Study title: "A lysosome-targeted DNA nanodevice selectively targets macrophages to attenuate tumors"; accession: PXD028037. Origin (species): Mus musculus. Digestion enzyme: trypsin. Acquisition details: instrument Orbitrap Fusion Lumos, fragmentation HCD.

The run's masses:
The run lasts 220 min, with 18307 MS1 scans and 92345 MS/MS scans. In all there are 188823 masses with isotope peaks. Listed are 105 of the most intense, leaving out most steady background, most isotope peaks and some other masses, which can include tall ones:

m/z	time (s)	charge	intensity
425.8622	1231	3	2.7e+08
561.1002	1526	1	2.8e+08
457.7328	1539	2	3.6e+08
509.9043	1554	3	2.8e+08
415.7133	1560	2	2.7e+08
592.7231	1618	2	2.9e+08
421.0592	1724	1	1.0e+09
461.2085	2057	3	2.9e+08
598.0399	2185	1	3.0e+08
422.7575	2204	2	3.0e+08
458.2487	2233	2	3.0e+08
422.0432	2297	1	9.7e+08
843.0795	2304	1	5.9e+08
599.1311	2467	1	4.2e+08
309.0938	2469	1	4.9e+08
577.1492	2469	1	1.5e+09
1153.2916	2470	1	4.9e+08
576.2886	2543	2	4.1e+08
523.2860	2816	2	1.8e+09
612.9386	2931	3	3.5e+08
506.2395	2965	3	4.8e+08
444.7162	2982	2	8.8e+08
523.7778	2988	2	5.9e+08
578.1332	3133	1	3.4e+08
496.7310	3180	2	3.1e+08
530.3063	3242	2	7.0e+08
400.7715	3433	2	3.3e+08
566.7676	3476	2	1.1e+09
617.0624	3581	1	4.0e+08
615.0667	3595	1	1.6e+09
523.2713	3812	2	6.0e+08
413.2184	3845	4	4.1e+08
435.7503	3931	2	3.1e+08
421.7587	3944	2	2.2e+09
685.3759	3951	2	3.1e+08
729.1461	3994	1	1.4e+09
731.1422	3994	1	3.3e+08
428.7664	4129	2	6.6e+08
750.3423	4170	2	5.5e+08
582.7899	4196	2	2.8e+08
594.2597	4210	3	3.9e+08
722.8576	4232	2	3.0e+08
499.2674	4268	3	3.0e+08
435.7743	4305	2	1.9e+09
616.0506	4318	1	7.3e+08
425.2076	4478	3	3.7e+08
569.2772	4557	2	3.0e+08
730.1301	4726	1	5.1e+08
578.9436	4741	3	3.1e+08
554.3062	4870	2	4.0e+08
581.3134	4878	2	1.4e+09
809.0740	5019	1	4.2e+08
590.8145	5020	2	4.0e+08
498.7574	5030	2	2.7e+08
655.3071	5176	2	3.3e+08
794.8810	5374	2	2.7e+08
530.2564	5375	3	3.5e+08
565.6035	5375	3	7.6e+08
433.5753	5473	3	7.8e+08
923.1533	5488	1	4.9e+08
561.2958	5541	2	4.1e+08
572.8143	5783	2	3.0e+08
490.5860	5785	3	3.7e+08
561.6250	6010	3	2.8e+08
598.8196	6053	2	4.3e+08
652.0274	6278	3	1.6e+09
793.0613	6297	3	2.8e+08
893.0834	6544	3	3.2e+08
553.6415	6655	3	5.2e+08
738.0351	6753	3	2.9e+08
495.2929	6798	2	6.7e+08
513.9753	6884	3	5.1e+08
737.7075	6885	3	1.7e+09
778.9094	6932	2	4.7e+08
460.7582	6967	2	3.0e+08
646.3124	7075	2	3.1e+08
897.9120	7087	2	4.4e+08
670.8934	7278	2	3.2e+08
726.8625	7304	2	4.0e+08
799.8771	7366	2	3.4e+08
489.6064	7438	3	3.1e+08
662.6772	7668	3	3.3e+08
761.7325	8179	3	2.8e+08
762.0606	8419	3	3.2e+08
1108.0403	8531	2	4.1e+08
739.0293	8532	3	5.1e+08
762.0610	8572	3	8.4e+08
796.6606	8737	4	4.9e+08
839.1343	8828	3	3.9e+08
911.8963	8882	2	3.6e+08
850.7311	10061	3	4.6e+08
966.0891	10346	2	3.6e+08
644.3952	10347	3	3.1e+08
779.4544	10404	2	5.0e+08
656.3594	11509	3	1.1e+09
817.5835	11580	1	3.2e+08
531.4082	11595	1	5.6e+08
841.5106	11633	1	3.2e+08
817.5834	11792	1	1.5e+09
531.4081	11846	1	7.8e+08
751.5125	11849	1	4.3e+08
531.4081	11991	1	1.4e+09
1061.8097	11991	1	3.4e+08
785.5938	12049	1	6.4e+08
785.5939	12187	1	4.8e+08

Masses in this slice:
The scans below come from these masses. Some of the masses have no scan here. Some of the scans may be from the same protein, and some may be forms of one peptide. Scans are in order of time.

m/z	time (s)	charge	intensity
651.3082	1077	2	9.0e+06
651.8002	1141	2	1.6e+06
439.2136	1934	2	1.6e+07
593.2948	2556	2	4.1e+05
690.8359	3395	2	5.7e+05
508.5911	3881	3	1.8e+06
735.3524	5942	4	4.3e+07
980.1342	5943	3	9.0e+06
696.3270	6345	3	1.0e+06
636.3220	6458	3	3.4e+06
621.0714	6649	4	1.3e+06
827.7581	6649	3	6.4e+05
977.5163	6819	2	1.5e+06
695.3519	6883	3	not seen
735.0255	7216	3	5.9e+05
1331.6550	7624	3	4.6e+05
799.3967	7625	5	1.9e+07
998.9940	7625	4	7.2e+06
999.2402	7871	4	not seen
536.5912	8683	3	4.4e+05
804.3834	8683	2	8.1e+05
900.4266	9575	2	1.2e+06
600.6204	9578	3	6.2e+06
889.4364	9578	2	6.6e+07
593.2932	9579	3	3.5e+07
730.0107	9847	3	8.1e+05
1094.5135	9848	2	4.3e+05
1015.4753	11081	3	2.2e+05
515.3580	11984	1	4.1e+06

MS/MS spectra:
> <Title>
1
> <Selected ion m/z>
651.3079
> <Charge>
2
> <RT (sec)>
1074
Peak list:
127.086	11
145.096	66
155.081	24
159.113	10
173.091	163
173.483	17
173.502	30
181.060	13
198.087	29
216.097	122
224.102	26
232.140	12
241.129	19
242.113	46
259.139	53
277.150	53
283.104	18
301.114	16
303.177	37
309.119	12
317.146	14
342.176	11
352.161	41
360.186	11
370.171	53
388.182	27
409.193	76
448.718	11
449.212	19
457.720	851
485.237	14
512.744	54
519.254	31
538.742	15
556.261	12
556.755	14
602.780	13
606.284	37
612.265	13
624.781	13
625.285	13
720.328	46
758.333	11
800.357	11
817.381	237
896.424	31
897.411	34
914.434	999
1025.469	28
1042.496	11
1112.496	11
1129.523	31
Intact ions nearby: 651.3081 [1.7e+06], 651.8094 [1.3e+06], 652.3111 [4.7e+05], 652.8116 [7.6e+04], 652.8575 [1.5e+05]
Rank 1: ATSQPPNSSEAGR
Confidence: 99%
Source protein: Ena/VASP-like protein (Evl, P70429)
Peak assignments: [(145.10, "a2"), (155.08, "b2-H2O"), (173.09, "b2"), (198.09, "int SQ-H2O"), (216.10, "int SQ"), (232.14, "y2"), (242.11, "b3-H2O"), (303.18, "y3"), (317.15, "int TSQ"), (360.19, "a4"), (370.17, "b4-H2O"), (388.18, "b4"), (409.19, "y8++"), (448.72, "y9-H2O++"), (449.21, "y9-NH3++"), (457.72, "y9++"), (485.24, "b5"), (512.74, "y10-H2O++"), (519.25, "y5"), (556.26, "y11-H2O++"), (556.76, "y11-NH3++"), (606.28, "y6"), (612.27, "int PPNSSE"), (720.33, "y7"), (800.36, "y8-NH3"), (817.38, "y8"), (896.42, "y9-H2O"), (897.41, "y9-NH3"), (914.43, "y9"), (1025.47, "y10-NH3"), (1042.50, "y10"), (1112.50, "y11-NH3"), (1129.52, "y11")]

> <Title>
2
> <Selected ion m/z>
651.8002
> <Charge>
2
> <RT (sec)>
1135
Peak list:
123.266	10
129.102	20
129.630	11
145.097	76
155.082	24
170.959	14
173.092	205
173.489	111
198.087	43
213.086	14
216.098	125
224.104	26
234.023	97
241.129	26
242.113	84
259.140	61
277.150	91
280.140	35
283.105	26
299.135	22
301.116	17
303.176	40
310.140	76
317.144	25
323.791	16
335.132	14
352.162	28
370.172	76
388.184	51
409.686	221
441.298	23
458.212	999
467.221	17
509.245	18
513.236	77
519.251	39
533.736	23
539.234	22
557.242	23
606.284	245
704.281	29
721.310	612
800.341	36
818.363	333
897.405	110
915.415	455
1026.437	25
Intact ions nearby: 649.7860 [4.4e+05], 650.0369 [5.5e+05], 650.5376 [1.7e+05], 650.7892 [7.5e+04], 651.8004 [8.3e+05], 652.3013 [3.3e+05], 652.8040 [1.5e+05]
Relative to scan 1, this peptide measures about 0.98 Da heavier. Shared peaks include that scan's b2, b4, y3, y5 and y6. Moved by the same mass, divided by the ion's charge: that scan's y7 to 721.31, y8 to 818.36, y8++ to 409.69, y9 to 915.42, y9++ to 458.21.
Rank 1: ATSQPPN(deam)SSEAGR
Confidence: 99%
Source protein: Ena/VASP-like protein (Evl, P70429)
Peak assignments: [(145.10, "a2"), (155.08, "b2-H2O"), (173.09, "b2"), (198.09, "int SQ-H2O"), (213.09, "int PN(deam)"), (216.10, "int SQ"), (242.11, "b3-H2O"), (299.14, "int TSQ-H2O"), (303.18, "y3"), (310.14, "int PPN(deam)"), (317.14, "int TSQ"), (370.17, "b4-H2O"), (388.18, "b4"), (409.69, "y8++"), (458.21, "y9++"), (467.22, "b5-H2O"), (513.24, "y10-H2O++"), (519.25, "y5"), (557.24, "y11-NH3++"), (606.28, "y6"), (704.28, "y7-NH3"), (721.31, "y7"), (818.36, "y8"), (897.41, "y9-H2O"), (915.42, "y9")]

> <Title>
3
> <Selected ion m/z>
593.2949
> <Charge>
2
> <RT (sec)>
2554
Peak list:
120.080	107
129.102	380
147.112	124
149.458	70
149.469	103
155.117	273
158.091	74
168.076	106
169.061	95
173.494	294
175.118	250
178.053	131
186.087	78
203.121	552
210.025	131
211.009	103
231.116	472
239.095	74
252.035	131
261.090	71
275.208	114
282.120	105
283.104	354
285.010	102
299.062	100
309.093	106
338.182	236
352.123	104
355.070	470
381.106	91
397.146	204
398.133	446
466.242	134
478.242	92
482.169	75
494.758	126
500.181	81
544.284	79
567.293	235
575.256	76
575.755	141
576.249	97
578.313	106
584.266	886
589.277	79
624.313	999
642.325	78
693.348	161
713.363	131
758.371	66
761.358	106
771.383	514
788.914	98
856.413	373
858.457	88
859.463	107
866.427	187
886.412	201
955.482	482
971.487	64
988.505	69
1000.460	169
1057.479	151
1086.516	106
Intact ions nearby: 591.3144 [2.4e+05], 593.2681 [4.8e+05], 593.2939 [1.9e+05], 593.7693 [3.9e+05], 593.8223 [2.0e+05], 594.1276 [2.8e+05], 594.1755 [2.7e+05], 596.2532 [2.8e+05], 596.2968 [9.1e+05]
Rank 1: VMVYDDTSKK
Confidence: 99%
Source protein: Ena/VASP-like protein (Evl, P70429)
Peak assignments: [(129.10, "y1-H2O"), (147.11, "y1"), (203.12, "a2"), (231.12, "b2"), (275.21, "y2"), (478.24, "y8++"), (578.31, "y5"), (693.35, "y6"), (856.41, "y7"), (955.48, "y8"), (1086.52, "y9")]

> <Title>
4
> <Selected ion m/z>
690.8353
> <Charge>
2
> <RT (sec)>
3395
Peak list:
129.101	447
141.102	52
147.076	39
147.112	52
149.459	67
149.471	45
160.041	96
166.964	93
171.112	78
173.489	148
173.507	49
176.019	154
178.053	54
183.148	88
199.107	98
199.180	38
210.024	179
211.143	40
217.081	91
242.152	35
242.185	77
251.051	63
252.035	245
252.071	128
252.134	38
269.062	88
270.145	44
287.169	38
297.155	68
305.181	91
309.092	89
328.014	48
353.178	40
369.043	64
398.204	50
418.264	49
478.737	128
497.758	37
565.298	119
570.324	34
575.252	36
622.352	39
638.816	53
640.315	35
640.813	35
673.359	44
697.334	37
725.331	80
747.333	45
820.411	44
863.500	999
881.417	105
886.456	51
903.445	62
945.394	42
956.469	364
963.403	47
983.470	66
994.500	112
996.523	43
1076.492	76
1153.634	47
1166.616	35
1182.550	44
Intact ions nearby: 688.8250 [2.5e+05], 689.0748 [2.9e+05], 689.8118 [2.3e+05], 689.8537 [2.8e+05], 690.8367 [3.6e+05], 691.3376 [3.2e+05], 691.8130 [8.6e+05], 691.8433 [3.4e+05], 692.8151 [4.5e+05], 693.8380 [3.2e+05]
Rank 1: TPAQYDASELKAS
Confidence: 99%
Source protein: Annexin A2 (Anxa2, P07356)
Peak assignments: [(171.11, "a2"), (199.11, "b2"), (242.15, "a3"), (252.13, "b3-H2O"), (270.15, "b3"), (287.17, "y3-H2O"), (305.18, "y3"), (398.20, "b4"), (418.26, "y4"), (640.32, "y12++"), (640.81, "y12++ 13C"), (747.33, "b7"), (820.41, "y8"), (945.39, "b9-H2O"), (963.40, "b9"), (983.47, "y9"), (1076.49, "b10"), (1182.55, "y11")]

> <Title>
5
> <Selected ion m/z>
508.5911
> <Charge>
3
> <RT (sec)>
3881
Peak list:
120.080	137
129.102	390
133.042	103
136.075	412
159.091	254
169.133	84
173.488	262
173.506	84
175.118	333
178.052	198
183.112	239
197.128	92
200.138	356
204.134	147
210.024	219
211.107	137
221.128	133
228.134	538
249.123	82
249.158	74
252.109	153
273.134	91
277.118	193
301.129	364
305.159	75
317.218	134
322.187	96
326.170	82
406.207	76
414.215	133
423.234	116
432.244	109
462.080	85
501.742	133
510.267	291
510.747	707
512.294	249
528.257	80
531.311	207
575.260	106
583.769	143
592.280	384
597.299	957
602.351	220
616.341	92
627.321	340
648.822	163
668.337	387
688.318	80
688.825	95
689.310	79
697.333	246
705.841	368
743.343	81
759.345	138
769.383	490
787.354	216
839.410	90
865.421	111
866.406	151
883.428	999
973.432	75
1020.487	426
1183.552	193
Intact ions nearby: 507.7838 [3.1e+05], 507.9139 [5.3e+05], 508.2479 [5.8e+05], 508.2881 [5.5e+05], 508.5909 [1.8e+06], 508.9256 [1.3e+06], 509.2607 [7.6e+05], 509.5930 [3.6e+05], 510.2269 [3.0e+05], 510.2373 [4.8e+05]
Rank 1: INIYHNTASSTFR
Confidence: 99%
Source protein: Ena/VASP-like protein (Evl, P70429)
Peak assignments: [(120.08, "Imm-F"), (136.08, "Imm-Y"), (175.12, "y1"), (200.14, "a2"), (211.11, "b2-NH3"), (221.13, "int TF-CO"), (228.13, "b2"), (249.12, "int TF"), (252.11, "int HN"), (273.13, "int YH-CO"), (301.13, "int YH"), (305.16, "y2-NH3"), (322.19, "y2"), (406.21, "y3-NH3"), (414.22, "int IYH"), (423.23, "y3"), (501.74, "y9-H2O++"), (510.27, "y4"), (510.75, "y9++"), (528.26, "int NIYH"), (583.77, "y10-NH3++"), (592.28, "y10++"), (597.30, "y5"), (648.82, "y11++"), (668.34, "y6"), (697.33, "y12-NH3++"), (705.84, "y12++"), (769.38, "y7"), (839.41, "b7-NH3"), (865.42, "y8-H2O"), (866.41, "y8-NH3"), (883.43, "y8"), (1020.49, "y9"), (1183.55, "y10")]
Likely co-fragmented peptide: KLENC(cam)NYAVDLGK, charge 3, m/z 508.59; its peaks: y2 204.13, y3 317.22, y4 432.24, y5 531.31, y6 602.35, b6 759.35

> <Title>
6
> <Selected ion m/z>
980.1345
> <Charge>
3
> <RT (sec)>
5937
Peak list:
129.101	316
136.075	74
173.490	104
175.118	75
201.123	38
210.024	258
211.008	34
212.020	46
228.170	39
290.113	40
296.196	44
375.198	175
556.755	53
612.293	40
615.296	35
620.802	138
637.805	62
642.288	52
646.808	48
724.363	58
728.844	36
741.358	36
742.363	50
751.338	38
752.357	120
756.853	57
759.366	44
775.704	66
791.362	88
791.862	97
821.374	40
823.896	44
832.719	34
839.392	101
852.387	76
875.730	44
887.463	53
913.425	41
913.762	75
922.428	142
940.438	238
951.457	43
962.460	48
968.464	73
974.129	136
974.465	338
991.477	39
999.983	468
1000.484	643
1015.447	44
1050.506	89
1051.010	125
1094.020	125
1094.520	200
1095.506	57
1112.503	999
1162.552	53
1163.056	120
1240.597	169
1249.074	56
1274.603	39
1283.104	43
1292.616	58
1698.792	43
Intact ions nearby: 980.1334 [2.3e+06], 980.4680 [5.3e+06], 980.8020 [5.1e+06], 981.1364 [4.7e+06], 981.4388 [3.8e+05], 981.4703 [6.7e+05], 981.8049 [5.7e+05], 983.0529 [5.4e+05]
Rank 1: LSLEGDHSTPPSAYGSVKPYTNFDAER
Confidence: 99%
Source protein: Annexin A2 (Anxa2, P07356)
Peak assignments: [(136.08, "Imm-Y"), (175.12, "y1"), (201.12, "b2"), (228.17, "int VK"), (296.20, "b3-H2O"), (375.20, "y3"), (556.76, "y9++"), (612.29, "y10-NH3++"), (615.30, "b6"), (620.80, "y10++"), (637.81, "b13-H2O++"), (646.81, "b13++"), (724.36, "a7"), (742.36, "y13++"), (751.34, "y6"), (752.36, "b7"), (756.85, "b15++"), (791.36, "b16-H2O++"), (791.86, "b16-H2O++ 13C"), (821.37, "b8-H2O"), (823.90, "y14++"), (839.39, "b8"), (852.39, "y7"), (875.73, "y24+++"), (913.43, "y25+++"), (913.76, "y25+++ 13C"), (922.43, "b9-H2O"), (940.44, "b9"), (951.46, "y17++"), (974.13, "prec-H2O+++"), (974.47, "prec-NH3+++"), (991.48, "y18-NH3++"), (999.98, "y18++"), (1000.48, "y18++ 13C"), (1015.45, "y8"), (1050.51, "y19++"), (1051.01, "y19++ 13C"), (1094.02, "y20++"), (1094.52, "b21++"), (1112.50, "y9"), (1162.55, "y21++"), (1163.06, "y21++ 13C"), (1240.60, "y10"), (1274.60, "b13-H2O"), (1292.62, "b13"), (1698.79, "b17")]

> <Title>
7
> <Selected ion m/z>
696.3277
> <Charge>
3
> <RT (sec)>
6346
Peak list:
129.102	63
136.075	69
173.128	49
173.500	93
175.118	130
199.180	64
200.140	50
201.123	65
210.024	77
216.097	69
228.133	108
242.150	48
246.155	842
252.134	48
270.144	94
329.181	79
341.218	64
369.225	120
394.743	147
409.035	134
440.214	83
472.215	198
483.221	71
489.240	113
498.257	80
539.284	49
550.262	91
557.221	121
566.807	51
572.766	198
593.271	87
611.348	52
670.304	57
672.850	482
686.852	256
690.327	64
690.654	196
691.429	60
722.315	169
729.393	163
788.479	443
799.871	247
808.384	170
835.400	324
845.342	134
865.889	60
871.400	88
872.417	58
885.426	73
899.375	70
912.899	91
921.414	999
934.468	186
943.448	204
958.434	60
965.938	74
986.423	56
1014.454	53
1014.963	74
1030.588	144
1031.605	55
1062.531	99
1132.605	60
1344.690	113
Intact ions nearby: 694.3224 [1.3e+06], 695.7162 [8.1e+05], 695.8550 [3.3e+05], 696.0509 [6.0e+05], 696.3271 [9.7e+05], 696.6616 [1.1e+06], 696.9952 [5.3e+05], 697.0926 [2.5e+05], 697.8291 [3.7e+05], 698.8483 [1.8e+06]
Rank 1: RAEDGSVIDYELIDQDAR, carrying a sodium ion in place of a proton (+21.982 Da) at an undetermined site
Confidence: 40%
Source protein: Annexin A2 (Anxa2, P07356), if the peptide is right
Peak assignments: [(136.08, "Imm-Y"), (175.12, "y1"), (246.16, "y2"), (472.22, "b4"), (489.24, "y4"), (572.77, "y9++"), (690.33, "prec-H2O+++"), (690.65, "prec-NH3+++"), (799.87, "b14++"), (808.38, "y14++"), (865.89, "y15++"), (912.90, "b16-NH3++"), (921.41, "b16++"), (943.45, "b9"), (965.94, "y17++")]

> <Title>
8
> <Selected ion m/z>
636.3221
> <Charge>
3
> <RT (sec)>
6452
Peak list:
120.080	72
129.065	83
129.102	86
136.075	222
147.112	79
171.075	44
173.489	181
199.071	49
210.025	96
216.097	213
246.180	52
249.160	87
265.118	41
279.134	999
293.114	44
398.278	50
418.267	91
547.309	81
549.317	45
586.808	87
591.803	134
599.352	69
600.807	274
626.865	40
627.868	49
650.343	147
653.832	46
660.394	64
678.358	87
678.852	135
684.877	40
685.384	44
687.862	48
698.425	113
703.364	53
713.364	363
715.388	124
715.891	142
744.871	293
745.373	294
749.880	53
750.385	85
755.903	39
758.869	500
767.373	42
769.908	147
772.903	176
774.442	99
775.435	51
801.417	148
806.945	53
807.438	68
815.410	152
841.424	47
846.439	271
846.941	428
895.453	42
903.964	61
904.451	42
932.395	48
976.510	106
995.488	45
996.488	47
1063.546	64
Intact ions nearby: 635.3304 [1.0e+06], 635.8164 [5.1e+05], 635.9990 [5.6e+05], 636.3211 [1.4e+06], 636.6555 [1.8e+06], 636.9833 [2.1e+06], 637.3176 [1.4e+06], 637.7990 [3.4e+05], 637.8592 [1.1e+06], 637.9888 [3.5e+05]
Rank 1: TNFDAERDALNIETAVK
Confidence: 99%
Source protein: Annexin A2 (Anxa2, P07356)
Peak assignments: [(120.08, "Imm-F"), (129.10, "y1-H2O"), (147.11, "y1"), (199.07, "b2-NH3"), (216.10, "b2"), (246.18, "y2"), (418.27, "y4"), (547.31, "y5"), (660.39, "y6"), (715.39, "y13++"), (715.89, "y13++ 13C"), (772.90, "y14++"), (774.44, "y7"), (846.44, "y15++"), (846.94, "y15++ 13C")]

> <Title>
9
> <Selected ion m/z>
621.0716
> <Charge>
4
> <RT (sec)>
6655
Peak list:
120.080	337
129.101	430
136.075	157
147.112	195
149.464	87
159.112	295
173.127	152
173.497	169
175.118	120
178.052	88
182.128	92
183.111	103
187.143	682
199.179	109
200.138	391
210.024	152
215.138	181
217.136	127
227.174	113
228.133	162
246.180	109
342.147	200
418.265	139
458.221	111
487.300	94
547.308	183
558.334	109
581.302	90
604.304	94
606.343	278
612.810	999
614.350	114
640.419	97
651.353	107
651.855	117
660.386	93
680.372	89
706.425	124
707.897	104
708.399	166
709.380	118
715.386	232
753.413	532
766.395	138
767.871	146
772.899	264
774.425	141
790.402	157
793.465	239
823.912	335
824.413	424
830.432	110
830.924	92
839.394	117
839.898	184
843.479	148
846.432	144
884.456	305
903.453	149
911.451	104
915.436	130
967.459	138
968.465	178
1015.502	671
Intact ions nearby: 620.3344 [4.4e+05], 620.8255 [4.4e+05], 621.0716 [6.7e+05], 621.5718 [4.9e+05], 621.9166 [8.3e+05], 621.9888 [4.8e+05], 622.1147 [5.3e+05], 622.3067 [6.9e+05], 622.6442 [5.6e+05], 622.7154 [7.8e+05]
Relative to scan 8, this peptide measures about 574.31 Da heavier. Shared peaks include scan 8's y2, y4, y5, y6, y7, y13++, y14++ and y15++. Shifted by that mass: scan 8's b2 to 790.40 (b7 here).
Rank 1: SVKPYTNFDAERDALNIETAVK
Confidence: 99%
Source protein: Annexin A2 (Anxa2, P07356)
Peak assignments: [(120.08, "Imm-F"), (129.10, "y1-H2O"), (136.08, "Imm-Y"), (147.11, "y1"), (159.11, "y3++"), (246.18, "y2"), (418.27, "y4"), (458.22, "int NIET"), (547.31, "y5"), (606.34, "y11-H2O++"), (660.39, "y6"), (715.39, "y13++"), (772.90, "y14++"), (774.43, "y7"), (790.40, "b7"), (846.43, "y15++"), (903.45, "y16++"), (911.45, "b16++")]

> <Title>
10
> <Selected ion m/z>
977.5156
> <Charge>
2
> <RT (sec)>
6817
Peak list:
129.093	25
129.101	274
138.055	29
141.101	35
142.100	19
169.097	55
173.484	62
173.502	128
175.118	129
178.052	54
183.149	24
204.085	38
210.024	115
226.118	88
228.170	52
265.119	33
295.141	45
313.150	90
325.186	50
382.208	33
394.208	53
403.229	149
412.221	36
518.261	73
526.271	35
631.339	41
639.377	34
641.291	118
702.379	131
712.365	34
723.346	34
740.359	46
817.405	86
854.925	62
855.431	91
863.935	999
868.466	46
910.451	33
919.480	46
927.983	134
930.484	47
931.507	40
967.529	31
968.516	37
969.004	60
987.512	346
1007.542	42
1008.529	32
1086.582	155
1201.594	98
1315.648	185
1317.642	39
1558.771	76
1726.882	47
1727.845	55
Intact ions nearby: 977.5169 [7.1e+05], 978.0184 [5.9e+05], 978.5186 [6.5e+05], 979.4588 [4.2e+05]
Rank 1: VKPAGSVNDVGLDALDLDR
Confidence: 99%
Source protein: Ena/VASP-like protein (Evl, P70429)
Peak assignments: [(141.10, "int PA-CO"), (169.10, "int PA"), (175.12, "y1"), (226.12, "int PAG"), (228.17, "b2"), (313.15, "int PAGS"), (403.23, "y3"), (412.22, "int PAGSV"), (518.26, "y4"), (631.34, "y5"), (639.38, "b7"), (702.38, "y6"), (817.41, "y7"), (854.93, "y17-H2O++"), (855.43, "y17-NH3++"), (863.94, "y17++"), (868.47, "b9"), (919.48, "y18-NH3++"), (927.98, "y18++"), (930.48, "y8"), (967.53, "b10"), (968.52, "prec-H2O++"), (969.00, "prec-NH3++"), (987.51, "y9"), (1086.58, "y10"), (1201.59, "y11"), (1315.65, "y12"), (1558.77, "y15"), (1726.88, "y17")]

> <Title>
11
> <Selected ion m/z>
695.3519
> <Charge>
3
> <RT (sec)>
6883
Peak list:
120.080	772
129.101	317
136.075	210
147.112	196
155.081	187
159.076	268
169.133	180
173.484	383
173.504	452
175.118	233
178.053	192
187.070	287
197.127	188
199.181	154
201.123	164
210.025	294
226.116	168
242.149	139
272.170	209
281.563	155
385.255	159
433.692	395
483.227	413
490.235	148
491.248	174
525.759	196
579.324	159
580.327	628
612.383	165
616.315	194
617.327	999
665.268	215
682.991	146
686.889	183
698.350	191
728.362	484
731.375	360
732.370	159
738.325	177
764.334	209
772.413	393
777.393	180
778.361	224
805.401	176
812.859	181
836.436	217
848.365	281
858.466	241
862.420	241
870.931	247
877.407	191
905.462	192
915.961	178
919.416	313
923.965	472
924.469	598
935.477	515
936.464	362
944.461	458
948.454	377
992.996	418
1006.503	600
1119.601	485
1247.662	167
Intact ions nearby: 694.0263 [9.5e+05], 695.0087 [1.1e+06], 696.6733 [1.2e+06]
Rank 1: VPGPAYDHQIAYC(cam)NLLPR
Confidence: 99%
Source protein: Plexin-D1 (Plxnd1, Q3UH93)
Peak assignments: [(136.08, "Imm-Y"), (169.13, "a2"), (175.12, "y1"), (197.13, "b2"), (272.17, "y2"), (385.26, "y3"), (483.23, "b9++"), (612.38, "y5"), (772.41, "y6"), (915.96, "y15++"), (935.48, "y7"), (944.46, "y16++"), (993.00, "y17++"), (1006.50, "y8"), (1119.60, "y9"), (1247.66, "y10")]

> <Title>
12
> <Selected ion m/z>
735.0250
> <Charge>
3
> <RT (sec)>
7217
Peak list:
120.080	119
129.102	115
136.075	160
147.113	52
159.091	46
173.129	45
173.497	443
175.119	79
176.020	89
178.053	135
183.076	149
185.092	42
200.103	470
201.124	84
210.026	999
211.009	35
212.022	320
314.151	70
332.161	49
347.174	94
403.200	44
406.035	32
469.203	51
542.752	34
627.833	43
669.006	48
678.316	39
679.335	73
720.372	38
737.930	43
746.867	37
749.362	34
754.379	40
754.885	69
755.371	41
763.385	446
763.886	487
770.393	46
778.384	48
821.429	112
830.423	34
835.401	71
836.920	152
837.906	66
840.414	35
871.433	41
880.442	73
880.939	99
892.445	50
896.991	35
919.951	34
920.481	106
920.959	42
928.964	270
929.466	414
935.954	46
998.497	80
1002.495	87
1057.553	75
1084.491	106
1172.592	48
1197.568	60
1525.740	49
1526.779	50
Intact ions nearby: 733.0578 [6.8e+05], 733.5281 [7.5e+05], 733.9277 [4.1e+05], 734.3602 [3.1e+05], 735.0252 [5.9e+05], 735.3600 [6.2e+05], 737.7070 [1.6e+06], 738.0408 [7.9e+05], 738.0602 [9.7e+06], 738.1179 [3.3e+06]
Rank 1: AQFPSFPAGQDHVTVEMSVR
Confidence: 99%
Source protein: Plexin-D1 (Plxnd1, Q3UH93)
Peak assignments: [(120.08, "Imm-F"), (175.12, "y1"), (183.08, "b2-NH3"), (200.10, "b2"), (314.15, "int FPS-H2O"), (332.16, "int FPS"), (347.17, "b3"), (403.20, "int SFPA"), (678.32, "b6"), (679.34, "y12++"), (720.37, "y6"), (754.38, "y14-H2O++"), (754.89, "y14-H2O++ 13C"), (763.39, "y14++"), (763.89, "y14++ 13C"), (821.43, "y7"), (836.92, "y15++"), (871.43, "y16-H2O++"), (880.44, "y16++"), (880.94, "y16++ 13C"), (919.95, "y17-H2O++"), (920.48, "y8"), (928.96, "y17++"), (929.47, "y17++ 13C"), (1002.50, "y18++"), (1057.55, "y9"), (1172.59, "y10"), (1525.74, "y14")]

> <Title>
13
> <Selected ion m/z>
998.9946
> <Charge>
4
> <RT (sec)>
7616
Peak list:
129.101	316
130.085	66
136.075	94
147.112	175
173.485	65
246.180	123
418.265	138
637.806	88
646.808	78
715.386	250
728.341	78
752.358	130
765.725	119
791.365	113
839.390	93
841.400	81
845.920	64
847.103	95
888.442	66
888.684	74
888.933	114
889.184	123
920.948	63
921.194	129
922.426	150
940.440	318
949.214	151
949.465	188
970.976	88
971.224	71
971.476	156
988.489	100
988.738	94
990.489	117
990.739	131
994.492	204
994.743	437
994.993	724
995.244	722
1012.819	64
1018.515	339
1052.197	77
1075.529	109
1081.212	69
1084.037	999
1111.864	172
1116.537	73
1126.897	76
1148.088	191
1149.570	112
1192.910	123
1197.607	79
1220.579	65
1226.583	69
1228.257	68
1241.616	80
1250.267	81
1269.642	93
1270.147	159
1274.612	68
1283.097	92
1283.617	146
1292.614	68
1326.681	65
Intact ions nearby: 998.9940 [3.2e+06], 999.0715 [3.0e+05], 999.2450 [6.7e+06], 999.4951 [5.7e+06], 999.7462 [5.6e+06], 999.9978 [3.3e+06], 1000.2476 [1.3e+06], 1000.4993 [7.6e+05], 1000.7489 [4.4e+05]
Relative to scan 6, this peptide measures about 1054.57 Da heavier. Recurring here: scan 6's b7, b8, b9, b13 and b13++. Moved by the same mass, divided by the ion's charge: that scan's y9++ to 1084.04 (y19++ here), y10++ to 1148.09 (y20++ here), y13++ to 1269.64 (y23++ here).
Rank 1: LSLEGDHSTPPSAYGSVKPYTNFDAERDALNIETAVK
Confidence: 90%
Source protein: Annexin A2 (Anxa2, P07356)
Peak assignments: [(129.10, "y1-H2O"), (130.09, "y1-NH3"), (136.08, "Imm-Y"), (147.11, "y1"), (246.18, "y2"), (418.27, "y4"), (637.81, "b13-H2O++"), (646.81, "b13++"), (715.39, "y13++"), (728.34, "b14++"), (752.36, "b7"), (765.73, "y20+++"), (791.37, "b16-H2O++"), (839.39, "b8"), (922.43, "b9-H2O"), (940.44, "b9"), (994.49, "prec-H2O++++"), (994.74, "prec-NH3++++"), (994.99, "prec-NH3++++ 13C"), (995.24, "prec-NH3++++ 13C2"), (1018.52, "y28+++"), (1052.20, "y29+++"), (1075.53, "y19-NH3++"), (1081.21, "y30+++"), (1084.04, "y19++"), (1111.86, "b31+++"), (1116.54, "b11-H2O"), (1126.90, "y31+++"), (1148.09, "y20++"), (1149.57, "b32+++"), (1197.61, "y21++"), (1269.64, "y23++"), (1270.15, "y23++ 13C"), (1274.61, "b13-H2O"), (1292.61, "b13")]

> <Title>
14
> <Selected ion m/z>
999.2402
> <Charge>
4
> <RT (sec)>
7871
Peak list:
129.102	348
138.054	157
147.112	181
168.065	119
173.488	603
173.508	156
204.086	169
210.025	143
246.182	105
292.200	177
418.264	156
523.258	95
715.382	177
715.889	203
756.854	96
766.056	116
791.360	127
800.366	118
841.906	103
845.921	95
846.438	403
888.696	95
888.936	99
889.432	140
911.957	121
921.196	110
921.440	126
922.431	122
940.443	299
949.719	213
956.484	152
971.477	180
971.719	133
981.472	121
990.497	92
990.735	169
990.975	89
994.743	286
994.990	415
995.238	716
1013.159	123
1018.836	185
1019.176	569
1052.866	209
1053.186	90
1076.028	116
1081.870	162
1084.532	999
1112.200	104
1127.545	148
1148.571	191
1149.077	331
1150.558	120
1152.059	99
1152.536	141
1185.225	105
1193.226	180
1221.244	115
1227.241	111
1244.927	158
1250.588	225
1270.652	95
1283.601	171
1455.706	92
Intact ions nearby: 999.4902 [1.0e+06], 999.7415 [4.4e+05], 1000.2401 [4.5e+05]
Against scan 13, this peptide measures about 0.98 Da heavier. Recurring here: that scan's b9, y1, y2, y4 and y13++. Shifted by that mass, divided by the ion's charge: scan 13's b31+++ to 1112.20, y19++ to 1084.53, y20++ to 1148.57, y20+++ to 766.06, y28+++ to 1018.84.
Rank 1: LSLEGDHSTPPSAYGSVKPYTN(deam)FDAERDALNIETAVK
Confidence: 85%
Source protein: Annexin A2 (Anxa2, P07356)
Peak assignments: [(129.10, "y1-H2O"), (147.11, "y1"), (246.18, "y2"), (418.26, "y4"), (715.38, "y13++"), (715.89, "y13++ 13C"), (756.85, "b15++"), (766.06, "y20+++"), (791.36, "b16-H2O++"), (800.37, "b16++"), (846.44, "y15++"), (922.43, "b26+++"), (940.44, "b9"), (994.74, "prec-H2O++++"), (994.99, "prec-NH3++++"), (995.24, "prec-NH3++++ 13C"), (1018.84, "y28+++"), (1019.18, "y28+++ 13C"), (1076.03, "y19-NH3++"), (1084.53, "y19++"), (1112.20, "b31+++"), (1148.57, "y20++"), (1149.08, "y20++ 13C"), (1152.06, "b22++")]

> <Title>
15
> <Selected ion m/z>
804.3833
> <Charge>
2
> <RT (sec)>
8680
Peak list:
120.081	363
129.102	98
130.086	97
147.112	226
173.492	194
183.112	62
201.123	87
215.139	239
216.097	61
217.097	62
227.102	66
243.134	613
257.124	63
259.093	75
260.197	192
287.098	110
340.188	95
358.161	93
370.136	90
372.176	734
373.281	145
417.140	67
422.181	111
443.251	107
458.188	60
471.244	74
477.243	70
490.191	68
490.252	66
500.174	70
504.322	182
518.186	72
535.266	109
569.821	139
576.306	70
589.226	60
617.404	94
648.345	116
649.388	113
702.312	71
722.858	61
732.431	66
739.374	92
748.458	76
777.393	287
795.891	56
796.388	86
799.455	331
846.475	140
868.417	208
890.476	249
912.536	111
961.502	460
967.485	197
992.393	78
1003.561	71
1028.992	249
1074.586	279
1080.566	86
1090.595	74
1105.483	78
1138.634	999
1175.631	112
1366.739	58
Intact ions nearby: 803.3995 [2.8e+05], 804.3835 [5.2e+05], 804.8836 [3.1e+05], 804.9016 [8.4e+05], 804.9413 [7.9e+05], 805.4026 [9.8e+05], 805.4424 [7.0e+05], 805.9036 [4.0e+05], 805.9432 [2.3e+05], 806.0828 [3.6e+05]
Rank 1: GTDEDSLIEIIC(cam)SR
Confidence: 90%
Source protein: Annexin A2 (Anxa2, P07356)
Peak assignments: [(422.18, "y3"), (535.27, "y4"), (648.35, "y5"), (777.39, "y6"), (890.48, "y7"), (1003.56, "y8"), (1090.60, "y9")]

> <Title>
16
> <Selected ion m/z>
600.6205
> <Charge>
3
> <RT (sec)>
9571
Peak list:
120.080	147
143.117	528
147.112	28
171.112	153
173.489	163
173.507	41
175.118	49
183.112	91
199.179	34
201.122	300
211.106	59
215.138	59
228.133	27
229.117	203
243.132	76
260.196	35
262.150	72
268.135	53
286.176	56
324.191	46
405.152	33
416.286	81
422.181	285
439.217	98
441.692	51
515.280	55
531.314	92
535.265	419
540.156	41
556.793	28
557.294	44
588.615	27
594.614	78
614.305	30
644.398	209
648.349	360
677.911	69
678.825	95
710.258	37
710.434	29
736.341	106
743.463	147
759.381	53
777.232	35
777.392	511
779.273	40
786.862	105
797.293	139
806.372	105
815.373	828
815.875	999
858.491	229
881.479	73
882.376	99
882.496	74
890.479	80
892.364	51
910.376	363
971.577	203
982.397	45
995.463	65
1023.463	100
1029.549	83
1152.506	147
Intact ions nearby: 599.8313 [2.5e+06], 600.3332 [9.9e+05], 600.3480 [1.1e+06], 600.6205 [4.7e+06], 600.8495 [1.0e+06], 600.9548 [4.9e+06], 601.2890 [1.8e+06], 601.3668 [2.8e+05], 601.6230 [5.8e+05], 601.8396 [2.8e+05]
Relative to scan 15, this peptide measures about 192.09 Da heavier. Recurring here: scan 15's y3, y4, y5, y6 and y7.
Rank 1: GLGTDEDSLIEIIC(cam)SR with a sodium ion in place of a proton (+21.982 Da); the site is not settled
Confidence: 90%
Source protein: Annexin A2 (Anxa2, P07356)
Peak assignments: [(143.12, "a2"), (171.11, "b2"), (175.12, "y1"), (183.11, "int SL-H2O"), (201.12, "int SL"), (215.14, "int IE-CO"), (228.13, "b3"), (243.13, "int IE"), (262.15, "y2"), (268.14, "y4++"), (405.15, "y3-NH3"), (422.18, "y3"), (535.27, "y4"), (594.61, "prec-H2O+++"), (614.31, "y10++"), (648.35, "y5"), (678.83, "y11++"), (710.26, "b7"), (736.34, "y12++"), (759.38, "y6-H2O"), (777.39, "y6"), (779.27, "b8-H2O"), (786.86, "y13++"), (797.29, "b8"), (806.37, "y14-H2O++"), (815.37, "y14++"), (815.88, "y14++ 13C"), (882.38, "a9"), (890.48, "y7"), (892.36, "b9-H2O"), (910.38, "b9"), (995.46, "a10"), (1023.46, "b10"), (1152.51, "b11")]

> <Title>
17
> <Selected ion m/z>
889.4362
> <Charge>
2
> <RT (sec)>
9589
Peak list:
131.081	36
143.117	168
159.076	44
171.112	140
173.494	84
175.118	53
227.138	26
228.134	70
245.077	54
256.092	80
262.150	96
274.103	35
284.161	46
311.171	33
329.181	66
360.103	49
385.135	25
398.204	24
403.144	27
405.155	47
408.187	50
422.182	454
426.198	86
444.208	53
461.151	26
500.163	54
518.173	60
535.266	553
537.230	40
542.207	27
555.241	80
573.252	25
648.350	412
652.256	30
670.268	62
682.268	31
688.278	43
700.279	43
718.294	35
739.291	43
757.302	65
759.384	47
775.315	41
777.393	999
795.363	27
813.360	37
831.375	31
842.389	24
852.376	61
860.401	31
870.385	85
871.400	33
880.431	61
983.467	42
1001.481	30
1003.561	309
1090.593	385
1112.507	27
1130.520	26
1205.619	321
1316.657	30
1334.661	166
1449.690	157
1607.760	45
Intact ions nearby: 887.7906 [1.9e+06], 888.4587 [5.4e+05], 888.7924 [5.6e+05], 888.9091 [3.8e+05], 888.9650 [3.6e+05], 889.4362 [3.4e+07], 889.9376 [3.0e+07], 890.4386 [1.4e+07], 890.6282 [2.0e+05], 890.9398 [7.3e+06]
Against scan 16, this peptide measures about 21.98 Da lighter. The peaks in common include that scan's b2, b3, y1, y2, y3, y4, y5 and y6. Moved by the same mass: scan 16's b7 to 688.28, b8 to 775.32, b10 to 1001.48, b11 to 1130.52.
Rank 1: GLGTDEDSLIEIIC(cam)SR
Confidence: 99%
Source protein: Annexin A2 (Anxa2, P07356)
Peak assignments: [(131.08, "int GT-CO"), (143.12, "a2"), (159.08, "int GT"), (171.11, "b2"), (175.12, "y1"), (228.13, "b3"), (245.08, "int DE"), (256.09, "int GTD-H2O"), (262.15, "y2"), (274.10, "int GTD"), (311.17, "b4-H2O"), (329.18, "b4"), (360.10, "int DED"), (403.14, "int GTDE"), (405.16, "y3-NH3"), (422.18, "y3"), (426.20, "b5-H2O"), (444.21, "b5"), (461.15, "int TDED"), (535.27, "y4"), (555.24, "b6-H2O"), (573.25, "b6"), (648.35, "y5"), (670.27, "b7-H2O"), (688.28, "b7"), (757.30, "b8-H2O"), (759.38, "y6-H2O"), (775.32, "b8"), (777.39, "y6"), (870.39, "b9-H2O"), (880.43, "prec-H2O++"), (983.47, "b10-H2O"), (1001.48, "b10"), (1003.56, "y8"), (1090.59, "y9"), (1112.51, "b11-H2O"), (1130.52, "b11"), (1205.62, "y10"), (1316.66, "y11-H2O"), (1334.66, "y11"), (1449.69, "y12"), (1607.76, "y14")]

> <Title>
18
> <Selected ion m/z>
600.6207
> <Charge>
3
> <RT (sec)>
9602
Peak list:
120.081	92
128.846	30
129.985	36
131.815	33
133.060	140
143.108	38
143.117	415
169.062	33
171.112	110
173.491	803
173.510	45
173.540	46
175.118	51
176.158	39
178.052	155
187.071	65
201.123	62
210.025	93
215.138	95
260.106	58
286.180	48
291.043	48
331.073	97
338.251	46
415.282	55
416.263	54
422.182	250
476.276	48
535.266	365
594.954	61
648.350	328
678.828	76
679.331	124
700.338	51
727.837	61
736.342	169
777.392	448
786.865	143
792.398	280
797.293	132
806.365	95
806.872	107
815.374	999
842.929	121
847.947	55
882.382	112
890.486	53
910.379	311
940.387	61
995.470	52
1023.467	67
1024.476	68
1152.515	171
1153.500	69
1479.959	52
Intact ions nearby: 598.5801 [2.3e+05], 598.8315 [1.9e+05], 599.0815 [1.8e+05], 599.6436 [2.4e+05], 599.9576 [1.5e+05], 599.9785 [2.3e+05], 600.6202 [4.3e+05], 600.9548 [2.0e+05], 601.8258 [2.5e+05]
Same precursor as scan 16. A modification may sit on another residue here, which would move the fragments between the two sites. The peaks in common include that scan's y4, y5, y6, y7, y11++, y12++, y13++ and y14++.
Rank 1: GLGTDEDSLIEIIC(cam)SR, carrying a sodium ion in place of a proton (+21.982 Da) at an undetermined site
Confidence: 90%
Source protein: Annexin A2 (Anxa2, P07356)
Peak assignments: [(143.12, "a2"), (171.11, "b2"), (175.12, "y1"), (201.12, "int SL"), (422.18, "y3"), (535.27, "y4"), (648.35, "y5"), (678.83, "y11++"), (679.33, "y11++ 13C"), (736.34, "y12++"), (777.39, "y6"), (786.87, "y13++"), (797.29, "b8"), (806.37, "y14-H2O++"), (806.87, "y14-H2O++ 13C"), (815.37, "y14++"), (882.38, "a9"), (890.49, "y7"), (910.38, "b9"), (995.47, "a10"), (1023.47, "b10"), (1024.48, "b10 13C"), (1152.52, "b11")]

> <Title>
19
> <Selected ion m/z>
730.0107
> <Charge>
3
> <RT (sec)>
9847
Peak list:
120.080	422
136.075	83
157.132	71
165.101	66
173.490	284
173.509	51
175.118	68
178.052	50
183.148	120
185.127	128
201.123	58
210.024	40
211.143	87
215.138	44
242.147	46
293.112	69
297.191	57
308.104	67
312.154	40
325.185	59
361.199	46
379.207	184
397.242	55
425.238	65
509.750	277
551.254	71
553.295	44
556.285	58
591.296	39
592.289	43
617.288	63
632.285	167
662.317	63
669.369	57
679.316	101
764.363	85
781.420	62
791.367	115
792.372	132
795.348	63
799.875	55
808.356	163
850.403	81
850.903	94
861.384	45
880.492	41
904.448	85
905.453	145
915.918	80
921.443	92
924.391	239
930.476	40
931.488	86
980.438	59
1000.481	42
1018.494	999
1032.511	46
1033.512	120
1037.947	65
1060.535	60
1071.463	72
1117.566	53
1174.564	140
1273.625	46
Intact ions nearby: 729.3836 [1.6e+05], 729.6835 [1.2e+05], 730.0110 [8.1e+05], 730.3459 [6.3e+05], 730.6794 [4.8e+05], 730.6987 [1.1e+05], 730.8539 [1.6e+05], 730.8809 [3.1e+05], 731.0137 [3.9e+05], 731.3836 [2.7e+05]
Rank 1: FC(cam)PAGVYEFVPLEQGDGFR
Confidence: 99%
Source protein: Electron transfer flavoprotein-ubiquinone oxidoreductase, mitochondrial (Etfdh, Q921G7)
Peak assignments: [(120.08, "Imm-F"), (136.08, "Imm-Y"), (175.12, "y1"), (183.15, "int PL-CO"), (211.14, "int PL"), (293.11, "int YE"), (308.10, "b2"), (325.19, "int PAGV"), (361.20, "y3-H2O"), (379.21, "y3"), (509.75, "y9++"), (551.25, "y5"), (617.29, "int PAGVYE"), (632.29, "b6"), (679.32, "y6"), (795.35, "b7"), (808.36, "y7"), (921.44, "y8"), (924.39, "b8"), (1000.48, "y9-H2O"), (1018.49, "y9"), (1071.46, "b9"), (1117.57, "y10")]

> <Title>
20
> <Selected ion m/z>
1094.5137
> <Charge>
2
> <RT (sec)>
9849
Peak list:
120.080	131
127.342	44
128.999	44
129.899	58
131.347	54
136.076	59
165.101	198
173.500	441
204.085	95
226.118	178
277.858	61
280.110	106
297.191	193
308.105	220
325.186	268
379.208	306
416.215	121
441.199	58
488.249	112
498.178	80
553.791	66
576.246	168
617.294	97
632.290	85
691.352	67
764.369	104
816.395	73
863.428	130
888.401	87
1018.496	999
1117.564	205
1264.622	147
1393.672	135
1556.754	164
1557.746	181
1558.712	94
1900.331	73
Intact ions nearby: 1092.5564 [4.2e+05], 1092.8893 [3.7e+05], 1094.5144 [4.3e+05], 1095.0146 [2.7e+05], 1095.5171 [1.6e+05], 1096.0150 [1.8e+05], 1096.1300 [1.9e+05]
The same neutral mass as scan 19, in a different charge state and at about the same time. Recurring here: that scan's b2, b6, y3, y9 and y10.
Rank 1: FC(cam)PAGVYEFVPLEQGDGFR
Confidence: 90%
Source protein: Electron transfer flavoprotein-ubiquinone oxidoreductase, mitochondrial (Etfdh, Q921G7)
Peak assignments: [(120.08, "Imm-F"), (136.08, "Imm-Y"), (226.12, "int PAG"), (280.11, "a2"), (308.11, "b2"), (325.19, "int PAGV"), (379.21, "y3"), (488.25, "int PAGVY"), (617.29, "int PAGVYE"), (632.29, "b6"), (1018.50, "y9"), (1117.56, "y10"), (1264.62, "y11"), (1393.67, "y12"), (1556.75, "y13"), (1557.75, "y13 13C")]

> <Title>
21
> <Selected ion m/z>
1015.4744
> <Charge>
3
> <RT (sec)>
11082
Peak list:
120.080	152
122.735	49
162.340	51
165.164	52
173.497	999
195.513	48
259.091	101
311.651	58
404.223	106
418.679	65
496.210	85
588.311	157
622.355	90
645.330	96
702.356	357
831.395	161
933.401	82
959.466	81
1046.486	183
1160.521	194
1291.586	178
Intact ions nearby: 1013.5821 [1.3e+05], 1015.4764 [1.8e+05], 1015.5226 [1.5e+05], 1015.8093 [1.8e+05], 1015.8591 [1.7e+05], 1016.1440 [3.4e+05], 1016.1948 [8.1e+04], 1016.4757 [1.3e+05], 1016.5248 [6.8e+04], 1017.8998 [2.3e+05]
Rank 1: EEATTFSNAMLFALNIMNSQEGGPSTQR
Confidence: 90%
Source protein: Ena/VASP-like protein (Evl, P70429)
Peak assignments: [(120.08, "Imm-F"), (259.09, "b2"), (404.22, "y3"), (588.31, "y5"), (645.33, "y6"), (702.36, "y7"), (831.40, "y8"), (933.40, "b9-H2O"), (959.47, "y9"), (1046.49, "y10"), (1160.52, "y11"), (1291.59, "y12")]

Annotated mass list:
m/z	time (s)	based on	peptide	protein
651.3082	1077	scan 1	ATSQPPNSSEAGR	Evl
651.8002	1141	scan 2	ATSQPPN(deam)SSEAGR	Evl
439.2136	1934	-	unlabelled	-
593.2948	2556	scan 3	VMVYDDTSKK	Evl
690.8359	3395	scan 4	TPAQYDASELKAS	Anxa2
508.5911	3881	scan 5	INIYHNTASSTFR	Evl
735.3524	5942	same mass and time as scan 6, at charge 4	LSLEGDHSTPPSAYGSVKPYTNFDAER	Anxa2
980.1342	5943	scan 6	LSLEGDHSTPPSAYGSVKPYTNFDAER	Anxa2
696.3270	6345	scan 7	RAEDGSVIDYELIDQDAR with a sodium ion in place of a proton (+21.982 Da); the site is not settled (only a guess)	Anxa2, if the peptide is right
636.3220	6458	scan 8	TNFDAERDALNIETAVK	Anxa2
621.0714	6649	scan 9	SVKPYTNFDAERDALNIETAVK	Anxa2
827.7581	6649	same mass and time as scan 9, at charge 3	SVKPYTNFDAERDALNIETAVK	Anxa2
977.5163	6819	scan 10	VKPAGSVNDVGLDALDLDR	Evl
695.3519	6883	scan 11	VPGPAYDHQIAYC(cam)NLLPR	Plxnd1
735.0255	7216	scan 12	AQFPSFPAGQDHVTVEMSVR	Plxnd1
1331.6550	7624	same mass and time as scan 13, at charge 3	LSLEGDHSTPPSAYGSVKPYTNFDAERDALNIETAVK	Anxa2
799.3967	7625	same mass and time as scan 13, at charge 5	LSLEGDHSTPPSAYGSVKPYTNFDAERDALNIETAVK	Anxa2
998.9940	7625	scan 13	LSLEGDHSTPPSAYGSVKPYTNFDAERDALNIETAVK	Anxa2
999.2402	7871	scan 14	LSLEGDHSTPPSAYGSVKPYTN(deam)FDAERDALNIETAVK	Anxa2
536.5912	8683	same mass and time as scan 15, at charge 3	GTDEDSLIEIIC(cam)SR	Anxa2
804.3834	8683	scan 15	GTDEDSLIEIIC(cam)SR	Anxa2
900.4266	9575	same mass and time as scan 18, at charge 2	GLGTDEDSLIEIIC(cam)SR and a sodium ion in place of a proton (+21.982 Da), position not fixed by the fragments	Anxa2
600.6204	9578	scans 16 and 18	GLGTDEDSLIEIIC(cam)SR and a sodium ion in place of a proton (+21.982 Da), position not fixed by the fragments	Anxa2
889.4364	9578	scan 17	GLGTDEDSLIEIIC(cam)SR	Anxa2
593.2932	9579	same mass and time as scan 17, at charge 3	GLGTDEDSLIEIIC(cam)SR	Anxa2
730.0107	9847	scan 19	FC(cam)PAGVYEFVPLEQGDGFR	Etfdh
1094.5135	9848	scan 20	FC(cam)PAGVYEFVPLEQGDGFR	Etfdh
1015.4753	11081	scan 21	EEATTFSNAMLFALNIMNSQEGGPSTQR	Evl
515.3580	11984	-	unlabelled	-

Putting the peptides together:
- Scans 1, 2, 3, 5, 10 and 21: 5 peptides of Ena/VASP-like protein (Evl, P70429). These scans cover residues 13-22, 36-48, 96-123, 309-321 and 362-380 of its 414 residues.
- Scans 4, 6, 8, 9, 13, 14, 15, 16, 17 and 18: 7 peptides of Annexin A2 (Anxa2, P07356). These scans cover residues 11-47, 105-117 and 120-135 of its 339 residues. Scan 7 may belong here too.
- Scans 11 and 12: 2 peptides of Plexin-D1 (Plxnd1, Q3UH93). These scans cover residues 651-688 of its 1925 residues.